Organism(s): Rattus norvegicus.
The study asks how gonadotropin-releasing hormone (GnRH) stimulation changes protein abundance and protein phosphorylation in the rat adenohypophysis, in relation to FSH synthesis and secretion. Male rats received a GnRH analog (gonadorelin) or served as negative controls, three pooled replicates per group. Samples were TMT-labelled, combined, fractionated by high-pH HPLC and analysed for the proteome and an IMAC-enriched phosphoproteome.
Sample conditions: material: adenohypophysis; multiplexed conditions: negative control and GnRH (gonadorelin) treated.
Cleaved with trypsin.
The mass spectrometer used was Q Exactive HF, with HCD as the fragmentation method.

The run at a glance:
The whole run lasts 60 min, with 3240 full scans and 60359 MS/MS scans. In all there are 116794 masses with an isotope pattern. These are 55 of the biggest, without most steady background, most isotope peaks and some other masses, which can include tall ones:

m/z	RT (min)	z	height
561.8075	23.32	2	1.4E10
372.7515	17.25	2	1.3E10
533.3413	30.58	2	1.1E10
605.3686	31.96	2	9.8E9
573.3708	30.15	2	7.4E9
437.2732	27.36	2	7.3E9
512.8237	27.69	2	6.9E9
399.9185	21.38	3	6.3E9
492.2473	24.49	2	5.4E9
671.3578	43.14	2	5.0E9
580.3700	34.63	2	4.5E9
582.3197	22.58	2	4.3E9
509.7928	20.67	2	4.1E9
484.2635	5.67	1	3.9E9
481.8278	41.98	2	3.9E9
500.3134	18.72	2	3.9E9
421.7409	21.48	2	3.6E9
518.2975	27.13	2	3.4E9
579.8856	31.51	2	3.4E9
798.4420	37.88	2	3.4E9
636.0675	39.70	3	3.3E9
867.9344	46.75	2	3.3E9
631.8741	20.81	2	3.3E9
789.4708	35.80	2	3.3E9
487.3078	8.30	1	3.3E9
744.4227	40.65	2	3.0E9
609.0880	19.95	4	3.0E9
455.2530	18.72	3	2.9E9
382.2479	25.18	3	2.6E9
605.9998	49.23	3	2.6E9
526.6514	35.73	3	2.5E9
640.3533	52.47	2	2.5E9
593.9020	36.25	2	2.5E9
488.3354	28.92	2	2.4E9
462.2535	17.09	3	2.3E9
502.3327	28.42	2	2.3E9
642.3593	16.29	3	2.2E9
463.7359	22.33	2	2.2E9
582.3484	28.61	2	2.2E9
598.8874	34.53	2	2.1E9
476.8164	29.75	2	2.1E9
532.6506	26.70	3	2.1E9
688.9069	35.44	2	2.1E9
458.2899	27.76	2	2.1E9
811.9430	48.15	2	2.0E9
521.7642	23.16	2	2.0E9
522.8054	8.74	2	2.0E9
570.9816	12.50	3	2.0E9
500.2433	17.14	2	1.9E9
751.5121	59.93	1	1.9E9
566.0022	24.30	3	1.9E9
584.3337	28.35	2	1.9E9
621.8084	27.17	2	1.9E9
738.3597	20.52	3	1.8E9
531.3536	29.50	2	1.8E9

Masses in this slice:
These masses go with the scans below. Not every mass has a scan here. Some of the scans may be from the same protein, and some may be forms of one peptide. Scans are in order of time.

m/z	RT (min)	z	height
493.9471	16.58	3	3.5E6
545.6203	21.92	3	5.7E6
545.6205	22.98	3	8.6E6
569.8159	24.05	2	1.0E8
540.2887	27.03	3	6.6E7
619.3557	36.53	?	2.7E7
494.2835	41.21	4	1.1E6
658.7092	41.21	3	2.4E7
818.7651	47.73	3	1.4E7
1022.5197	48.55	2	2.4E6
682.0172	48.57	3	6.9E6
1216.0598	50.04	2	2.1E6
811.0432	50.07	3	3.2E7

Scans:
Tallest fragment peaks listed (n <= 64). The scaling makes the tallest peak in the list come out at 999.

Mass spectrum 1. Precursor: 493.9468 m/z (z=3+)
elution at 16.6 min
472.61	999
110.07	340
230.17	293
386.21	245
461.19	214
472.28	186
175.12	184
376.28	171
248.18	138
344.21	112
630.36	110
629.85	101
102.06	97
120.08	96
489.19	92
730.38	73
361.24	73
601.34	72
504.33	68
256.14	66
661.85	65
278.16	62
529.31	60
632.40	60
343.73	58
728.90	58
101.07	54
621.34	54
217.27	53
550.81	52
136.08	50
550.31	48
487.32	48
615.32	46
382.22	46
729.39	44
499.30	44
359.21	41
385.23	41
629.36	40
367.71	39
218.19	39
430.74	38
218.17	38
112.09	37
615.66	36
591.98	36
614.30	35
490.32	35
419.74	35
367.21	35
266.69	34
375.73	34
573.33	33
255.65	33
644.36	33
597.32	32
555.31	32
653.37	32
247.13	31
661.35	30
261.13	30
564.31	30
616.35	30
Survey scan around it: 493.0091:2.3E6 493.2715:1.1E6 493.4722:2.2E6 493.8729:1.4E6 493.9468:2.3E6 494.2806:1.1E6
Top hit: (+229.16)-EIEEAM(+15.99)K(+229.16)R - 0.90
Annotated peaks: y1 (175.12) | y2++ (266.69) | y4++ (375.73) | b1 (359.21) | b3 (601.34) | b4 (730.38) | y4-CH4SO++ (343.73) | y4-NH3++ (367.21) | prec-CH4SO+++ (472.61) | imm(E) (102.06) | imm(R-NH3) (112.09) | whole tag (230.17)

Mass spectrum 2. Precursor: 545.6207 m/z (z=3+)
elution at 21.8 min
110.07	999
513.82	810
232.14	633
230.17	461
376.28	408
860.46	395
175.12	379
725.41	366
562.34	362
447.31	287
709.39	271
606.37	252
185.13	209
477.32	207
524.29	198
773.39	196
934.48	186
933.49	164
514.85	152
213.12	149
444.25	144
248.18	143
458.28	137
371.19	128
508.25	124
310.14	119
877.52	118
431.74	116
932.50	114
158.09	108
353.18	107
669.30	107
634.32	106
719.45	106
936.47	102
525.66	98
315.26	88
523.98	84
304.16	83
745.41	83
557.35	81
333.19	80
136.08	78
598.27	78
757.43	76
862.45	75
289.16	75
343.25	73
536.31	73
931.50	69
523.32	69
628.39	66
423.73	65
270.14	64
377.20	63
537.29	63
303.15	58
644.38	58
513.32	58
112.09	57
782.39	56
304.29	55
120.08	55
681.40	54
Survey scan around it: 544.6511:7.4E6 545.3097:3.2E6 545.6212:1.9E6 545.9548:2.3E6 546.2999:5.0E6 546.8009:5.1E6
Top hit: (+229.16)-M(+15.99)MPPAHYDAK(+229.16) - 0.90 / (+229.16)-MM(+15.99)PPAHYDAK(+229.16) - 0.10
Localization is not certain.
Annotated peaks, taking the likeliest candidate: y1 (376.28) | y2 (447.31) | y3 (562.34) | y4 (725.41) | y5 (862.45) | y5++ (431.74) | y6 (933.49) | b1 (377.20) | b2 (508.25) | b5 (773.39) | b5-CH4SO (709.39) | prec-CH4SO+++ (524.29) | imm(H) (110.07) | imm(Y) (136.08) | whole tag (230.17)

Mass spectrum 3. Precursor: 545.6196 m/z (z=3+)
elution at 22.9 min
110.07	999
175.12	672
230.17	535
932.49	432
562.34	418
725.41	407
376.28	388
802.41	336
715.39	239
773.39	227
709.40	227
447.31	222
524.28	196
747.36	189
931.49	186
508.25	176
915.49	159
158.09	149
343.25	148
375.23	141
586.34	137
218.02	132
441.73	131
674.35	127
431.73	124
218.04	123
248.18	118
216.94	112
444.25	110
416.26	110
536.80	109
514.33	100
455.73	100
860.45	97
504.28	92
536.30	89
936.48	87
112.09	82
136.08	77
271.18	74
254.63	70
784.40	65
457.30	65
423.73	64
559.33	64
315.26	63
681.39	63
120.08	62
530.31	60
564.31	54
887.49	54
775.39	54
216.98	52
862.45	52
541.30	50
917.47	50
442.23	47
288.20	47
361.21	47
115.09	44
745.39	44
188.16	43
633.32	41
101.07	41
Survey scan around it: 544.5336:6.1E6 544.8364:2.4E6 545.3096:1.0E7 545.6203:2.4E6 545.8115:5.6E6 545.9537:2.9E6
Same precursor as scan 2. A modification may sit on another residue here, which would move the fragments between the two sites. The peaks in common include that scan's b2, b5, y1, y2, y3, y4 and y5++.
Top hit: (+229.16)-MM(+15.99)PPAHYDAK(+229.16) - 0.95
Annotated peaks: y1 (376.28) | y2 (447.31) | y3 (562.34) | y4 (725.41) | y5++ (431.73) | y8++ (564.31) | b1 (361.21) | b2 (508.25) | b5 (773.39) | b6++ (455.73) | y6-H2O (915.49) | b2-CH4SO (444.25) | b5-CH4SO (709.40) | prec-CH4SO+++ (524.28) | imm(H) (110.07) | imm(Y) (136.08) | whole tag (230.17)

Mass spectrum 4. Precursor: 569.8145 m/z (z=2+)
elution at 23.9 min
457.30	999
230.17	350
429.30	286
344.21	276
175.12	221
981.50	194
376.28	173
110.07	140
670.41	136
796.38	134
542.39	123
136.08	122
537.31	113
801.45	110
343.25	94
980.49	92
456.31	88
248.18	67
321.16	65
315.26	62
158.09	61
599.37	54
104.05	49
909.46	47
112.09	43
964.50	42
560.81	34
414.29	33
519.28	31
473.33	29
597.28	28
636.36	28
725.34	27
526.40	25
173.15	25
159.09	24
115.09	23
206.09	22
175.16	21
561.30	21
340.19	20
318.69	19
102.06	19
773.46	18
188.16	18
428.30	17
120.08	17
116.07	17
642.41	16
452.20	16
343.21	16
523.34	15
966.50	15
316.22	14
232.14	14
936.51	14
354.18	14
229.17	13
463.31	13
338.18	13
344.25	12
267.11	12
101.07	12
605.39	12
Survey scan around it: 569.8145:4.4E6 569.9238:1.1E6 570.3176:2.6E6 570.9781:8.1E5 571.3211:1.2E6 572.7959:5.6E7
Top hit: (+229.16)-IAQGAMYR - 0.99
Annotated peaks: y1 (175.12) | y2 (338.18) | y5 (597.28) | y6 (725.34) | y7 (796.38) | b1 (343.25) | b2 (414.29) | b4 (599.37) | b5 (670.41) | b6 (801.45) | b7 (964.50) | y1-NH3 (158.09) | y2-NH3 (321.16) | y3-NH3 (452.20) | a1 (315.26) | a6 (773.46) | a7 (936.51) | prec-H2O++ (560.81) | prec-NH3++ (561.30) | imm(Q) (101.07) | imm(M) (104.05) | imm(R-NH3) (112.09) | imm(Y) (136.08) | whole tag (230.17)

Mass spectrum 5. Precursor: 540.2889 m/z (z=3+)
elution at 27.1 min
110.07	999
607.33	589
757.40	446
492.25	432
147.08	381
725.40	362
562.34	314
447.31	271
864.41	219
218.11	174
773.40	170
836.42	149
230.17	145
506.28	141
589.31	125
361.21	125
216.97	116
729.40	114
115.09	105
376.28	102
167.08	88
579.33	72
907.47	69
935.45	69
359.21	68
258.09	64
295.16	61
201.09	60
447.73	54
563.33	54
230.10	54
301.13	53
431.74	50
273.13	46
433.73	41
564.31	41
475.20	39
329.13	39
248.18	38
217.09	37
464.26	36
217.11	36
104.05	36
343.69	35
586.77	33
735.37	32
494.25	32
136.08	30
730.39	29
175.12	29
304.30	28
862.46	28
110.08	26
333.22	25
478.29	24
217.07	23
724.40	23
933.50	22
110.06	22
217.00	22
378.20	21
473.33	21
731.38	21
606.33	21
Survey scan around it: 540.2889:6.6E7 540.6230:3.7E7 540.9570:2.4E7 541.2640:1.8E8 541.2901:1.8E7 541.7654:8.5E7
Relative to scan 3, the neutral mass is about 15.99 Da lighter. Recurring here: scan 3's b1, y1, y2, y3, y4, y5++ and y8++. Shifted by that mass, divided by the ion's charge: scan 3's b2 to 492.25, b5 to 757.40, b6++ to 447.73.
Top hit: (+229.16)-MMPPAHYDAK(+229.16) - 0.99
Annotated peaks: y1 (376.28) | y2 (447.31) | y3 (562.34) | y4 (725.40) | y5 (862.46) | y5++ (431.74) | y6 (933.50) | y8++ (564.31) | b1 (361.21) | b2 (492.25) | b5 (757.40) | b6++ (447.73) | b8++ (586.77) | a1 (333.22) | a2 (464.26) | a5 (729.40) | int(HY-CO) (273.13) | int(HY) (301.13) | imm(M) (104.05) | imm(H) (110.07) | imm(Y) (136.08) | whole tag (230.17)

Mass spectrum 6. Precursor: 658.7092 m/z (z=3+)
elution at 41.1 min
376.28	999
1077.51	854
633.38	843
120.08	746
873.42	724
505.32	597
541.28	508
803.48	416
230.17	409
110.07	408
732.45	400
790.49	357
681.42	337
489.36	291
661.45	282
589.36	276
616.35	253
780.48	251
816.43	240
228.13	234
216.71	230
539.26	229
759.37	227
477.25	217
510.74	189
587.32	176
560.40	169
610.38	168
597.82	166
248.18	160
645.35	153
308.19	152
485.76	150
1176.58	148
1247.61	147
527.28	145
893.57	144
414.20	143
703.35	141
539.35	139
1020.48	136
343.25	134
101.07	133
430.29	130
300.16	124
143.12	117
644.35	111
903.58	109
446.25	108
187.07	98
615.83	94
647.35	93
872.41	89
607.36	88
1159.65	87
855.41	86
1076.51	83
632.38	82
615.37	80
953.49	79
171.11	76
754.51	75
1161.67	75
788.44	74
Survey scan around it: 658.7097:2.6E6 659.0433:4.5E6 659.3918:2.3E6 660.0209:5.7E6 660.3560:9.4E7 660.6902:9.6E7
Top hit: (+229.16)-TN(+0.98)EQIHQLVAAYK(+229.16) - 0.95
Annotated peaks: y1 (376.28) | y2 (539.35) | y3 (610.38) | y4 (681.42) | y5 (780.48) | y6 (893.57) | b2 (446.25) | b4 (703.35) | b5 (816.43) | b6 (953.49) | b6++ (477.25) | b7++ (541.28) | b8++ (597.82) | b9++ (647.35) | imm(Q) (101.07) | imm(H) (110.07) | whole tag (230.17)

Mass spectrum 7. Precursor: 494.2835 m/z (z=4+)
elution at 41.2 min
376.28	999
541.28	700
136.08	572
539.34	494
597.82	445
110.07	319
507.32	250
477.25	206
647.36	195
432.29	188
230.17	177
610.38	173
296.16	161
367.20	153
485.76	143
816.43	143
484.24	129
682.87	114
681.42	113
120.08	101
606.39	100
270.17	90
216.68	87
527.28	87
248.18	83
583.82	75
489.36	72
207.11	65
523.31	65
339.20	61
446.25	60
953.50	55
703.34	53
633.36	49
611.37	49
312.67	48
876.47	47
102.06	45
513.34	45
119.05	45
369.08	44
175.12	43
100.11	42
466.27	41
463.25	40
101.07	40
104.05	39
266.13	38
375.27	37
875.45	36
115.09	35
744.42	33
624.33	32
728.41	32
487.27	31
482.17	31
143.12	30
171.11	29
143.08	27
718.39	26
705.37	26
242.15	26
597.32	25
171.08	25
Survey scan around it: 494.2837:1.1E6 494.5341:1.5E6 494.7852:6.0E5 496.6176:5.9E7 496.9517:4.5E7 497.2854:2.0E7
The same neutral mass as scan 6, at another charge and at about the same time. Shared peaks include that scan's b6++, b7++, b8++, b9++, y1, y2, y3 and y4.
Top hit: (+229.16)-TN(+0.98)EQIHQLVAAYK(+229.16) - 0.95
Annotated peaks: y1 (376.28) | y2 (539.34) | y2++ (270.17) | y3 (610.38) | y4 (681.42) | b2 (446.25) | b5 (816.43) | b6 (953.50) | b6++ (477.25) | b7++ (541.28) | b8++ (597.82) | b9++ (647.36) | b10++ (682.87) | b11++ (718.39) | int(AA-CO) (115.09) | int(AA) (143.08) | int(VA-CO) (143.12) | int(VA) (171.11) | int(QI) (242.15) | int(HQ) (266.13) | imm(Q) (101.07) | imm(E) (102.06) | imm(H) (110.07) | imm(Y) (136.08) | whole tag (230.17)

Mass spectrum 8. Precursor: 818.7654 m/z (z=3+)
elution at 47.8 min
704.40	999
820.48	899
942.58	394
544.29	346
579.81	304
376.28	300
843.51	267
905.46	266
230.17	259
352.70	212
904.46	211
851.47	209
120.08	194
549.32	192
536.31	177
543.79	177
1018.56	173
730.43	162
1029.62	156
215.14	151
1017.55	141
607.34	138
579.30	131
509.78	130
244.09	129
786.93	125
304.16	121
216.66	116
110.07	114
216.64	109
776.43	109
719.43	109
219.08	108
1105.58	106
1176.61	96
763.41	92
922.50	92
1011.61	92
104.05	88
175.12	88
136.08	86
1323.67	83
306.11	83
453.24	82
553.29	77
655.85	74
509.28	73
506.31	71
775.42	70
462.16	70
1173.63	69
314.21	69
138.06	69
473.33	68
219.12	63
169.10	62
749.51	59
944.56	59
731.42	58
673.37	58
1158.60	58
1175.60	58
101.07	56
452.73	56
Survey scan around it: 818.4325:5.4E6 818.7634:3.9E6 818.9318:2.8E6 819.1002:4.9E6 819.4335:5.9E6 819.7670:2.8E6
Top hit: (+229.16)-VLGSGSLVSMQDEAFPAC(+57.02)K(+229.16) - 0.99
Annotated peaks: y1 (376.28) | y2 (536.31) | y3 (607.34) | y4 (704.40) | y4++ (352.70) | y5 (851.47) | y6 (922.50) | b6 (730.43) | b7 (843.51) | b8 (942.58) | b9 (1029.62) | y6-NH3 (905.46) | y6-NH3++ (453.24) | b9-H2O (1011.61) | int(SMQD) (462.16) | imm(Q) (101.07) | imm(M) (104.05) | imm(F) (120.08) | whole tag (230.17)

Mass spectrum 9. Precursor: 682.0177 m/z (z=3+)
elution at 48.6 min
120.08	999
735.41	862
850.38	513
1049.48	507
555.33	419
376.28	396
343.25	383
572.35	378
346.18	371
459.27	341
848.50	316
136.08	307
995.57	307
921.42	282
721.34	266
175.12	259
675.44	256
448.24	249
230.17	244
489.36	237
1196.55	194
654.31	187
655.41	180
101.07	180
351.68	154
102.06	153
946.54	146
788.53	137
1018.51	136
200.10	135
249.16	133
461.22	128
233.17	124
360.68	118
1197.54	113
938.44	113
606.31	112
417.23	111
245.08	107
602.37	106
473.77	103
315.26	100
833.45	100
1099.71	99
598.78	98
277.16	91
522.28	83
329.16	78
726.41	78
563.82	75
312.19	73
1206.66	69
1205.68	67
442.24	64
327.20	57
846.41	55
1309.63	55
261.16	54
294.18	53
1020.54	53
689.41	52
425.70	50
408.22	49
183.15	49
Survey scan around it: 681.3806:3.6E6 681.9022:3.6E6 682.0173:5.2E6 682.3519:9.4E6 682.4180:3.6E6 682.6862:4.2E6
Top hit: (+229.16)-W(+31.99)GTDEAQFIYILGNR - 0.90
Annotated peaks: y1 (175.12) | y3 (346.18) | y4 (459.27) | y5 (572.35) | y6 (735.41) | y7 (848.50) | y8 (995.57) | b1 (448.24) | b3 (606.31) | b4 (721.34) | b5 (850.38) | b6 (921.42) | b7 (1049.48) | b8 (1196.55) | b9 (1309.63) | y3-NH3 (329.16) | y4-NH3 (442.24) | int(AQ) (200.10) | int(FI-CO) (233.17) | int(DE) (245.08) | int(IY-CO) (249.16) | int(FI) (261.16) | int(IY) (277.16) | imm(Q) (101.07) | imm(E) (102.06) | imm(F) (120.08) | imm(Y) (136.08) | whole tag (230.17)

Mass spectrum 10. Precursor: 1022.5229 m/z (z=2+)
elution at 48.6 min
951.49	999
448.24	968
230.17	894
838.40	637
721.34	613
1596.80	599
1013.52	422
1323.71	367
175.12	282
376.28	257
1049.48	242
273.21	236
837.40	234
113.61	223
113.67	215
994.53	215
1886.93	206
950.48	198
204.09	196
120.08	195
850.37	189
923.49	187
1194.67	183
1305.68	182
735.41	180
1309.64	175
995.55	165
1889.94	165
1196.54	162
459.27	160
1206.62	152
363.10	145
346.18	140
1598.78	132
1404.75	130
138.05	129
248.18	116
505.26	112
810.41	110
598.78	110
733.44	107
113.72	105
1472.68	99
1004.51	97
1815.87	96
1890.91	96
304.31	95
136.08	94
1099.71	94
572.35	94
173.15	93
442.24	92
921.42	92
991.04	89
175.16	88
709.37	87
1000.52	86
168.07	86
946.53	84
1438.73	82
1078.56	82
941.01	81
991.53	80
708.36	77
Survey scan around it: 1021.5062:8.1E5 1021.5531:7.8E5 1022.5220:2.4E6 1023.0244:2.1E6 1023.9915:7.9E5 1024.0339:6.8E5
The same neutral mass as scan 9, in a different charge state and at about the same time. The peaks in common include scan 9's b8, b9, y1, y3, y4, y5, y6 and y8.
Top hit: (+229.16)-W(+31.99)GTDEAQFIYILGNR - 0.90
Annotated peaks: y1 (175.12) | y3 (346.18) | y4 (459.27) | y5 (572.35) | y6 (735.41) | y8 (995.55) | y10 (1194.67) | y11 (1323.71) | y12 (1438.73) | y14 (1596.80) | b1 (448.24) | b2 (505.26) | b4 (721.34) | b5 (850.37) | b6 (921.42) | b7 (1049.48) | b8 (1196.54) | b9 (1309.64) | b10 (1472.68) | y4-NH3 (442.24) | y11-H2O (1305.68) | prec-H2O++ (1013.52) | imm(F) (120.08) | imm(Y) (136.08) | whole tag (230.17)

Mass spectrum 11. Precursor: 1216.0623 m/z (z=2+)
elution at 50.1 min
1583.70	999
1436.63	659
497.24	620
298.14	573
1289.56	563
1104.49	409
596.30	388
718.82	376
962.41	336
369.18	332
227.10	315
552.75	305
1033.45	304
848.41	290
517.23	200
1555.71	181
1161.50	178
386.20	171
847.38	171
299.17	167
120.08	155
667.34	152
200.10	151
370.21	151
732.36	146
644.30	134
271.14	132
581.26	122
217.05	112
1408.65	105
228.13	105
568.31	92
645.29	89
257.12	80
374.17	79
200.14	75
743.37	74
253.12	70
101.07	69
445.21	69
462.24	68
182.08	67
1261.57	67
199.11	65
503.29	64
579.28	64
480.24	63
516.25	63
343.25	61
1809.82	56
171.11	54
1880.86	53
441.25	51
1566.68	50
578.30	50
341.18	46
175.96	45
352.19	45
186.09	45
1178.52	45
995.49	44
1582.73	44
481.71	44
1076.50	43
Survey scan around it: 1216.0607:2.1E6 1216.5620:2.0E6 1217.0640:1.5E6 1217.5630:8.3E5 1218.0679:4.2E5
Top hit: (+229.16)-LC(+57.02)GGDDDAAGQFFPEAAQVAY - 0.99
Annotated peaks: y1 (182.08) | y2 (253.12) | y3 (352.19) | y8 (848.41) | y9 (995.49) | b1 (343.25) | b2 (503.29) | b5 (732.36) | b6 (847.38) | b7 (962.41) | b8 (1033.45) | b9 (1104.49) | b10 (1161.50) | b11 (1289.56) | b12 (1436.63) | b13 (1583.70) | y4-H2O (462.24) | b13-NH3 (1566.68) | a11 (1261.57) | a12 (1408.65) | a13 (1555.71) | int(VA) (171.11) | int(GQ) (186.09) | int(PE-CO) (199.11) | int(AQ) (200.10) | int(QV-CO) (200.14) | int(PE) (227.10) | int(QV) (228.13) | int(AGQ) (257.12) | int(AAQ) (271.14) | int(PEA) (298.14) | int(AQV) (299.17) | int(PEAA) (369.18) | int(AAQV) (370.21) | int(FPE) (374.17) | int(FPEA) (445.21) | int(PEAAQ) (497.24) | int(PEAAQV) (596.30) | imm(Q) (101.07) | imm(F) (120.08)

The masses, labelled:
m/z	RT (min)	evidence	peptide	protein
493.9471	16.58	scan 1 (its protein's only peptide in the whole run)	(+229.16)-EIEEAM(+15.99)K(+229.16)R	Srsf11 (rests on one peptide)
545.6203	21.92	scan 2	(+229.16)-M(+15.99)MPPAHYDAK(+229.16) (site uncertain)	Anxa6
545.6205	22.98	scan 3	(+229.16)-MM(+15.99)PPAHYDAK(+229.16)	Anxa6
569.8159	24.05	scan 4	(+229.16)-IAQGAMYR	Anxa6
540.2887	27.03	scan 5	(+229.16)-MMPPAHYDAK(+229.16)	Anxa6
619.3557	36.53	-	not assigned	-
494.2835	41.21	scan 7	(+229.16)-TN(+0.98)EQIHQLVAAYK(+229.16)	Anxa6
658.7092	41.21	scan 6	(+229.16)-TN(+0.98)EQIHQLVAAYK(+229.16)	Anxa6
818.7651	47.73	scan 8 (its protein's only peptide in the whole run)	(+229.16)-VLGSGSLVSMQDEAFPAC(+57.02)K(+229.16)	Map1s (rests on one peptide)
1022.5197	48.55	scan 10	(+229.16)-W(+31.99)GTDEAQFIYILGNR	Anxa6
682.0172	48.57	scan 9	(+229.16)-W(+31.99)GTDEAQFIYILGNR	Anxa6
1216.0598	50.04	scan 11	(+229.16)-LC(+57.02)GGDDDAAGQFFPEAAQVAY	Anxa6
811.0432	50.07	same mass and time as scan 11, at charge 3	(+229.16)-LC(+57.02)GGDDDAAGQFFPEAAQVAY	Anxa6

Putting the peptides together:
- Scans 2, 3, 4, 5, 6, 7, 9, 10 and 11: 5 peptides of Annexin A6 (Anxa6, P48037). These scans cover residues 4-11, 123-135, 192-206, 320-340 and 433-442 of its 673 residues.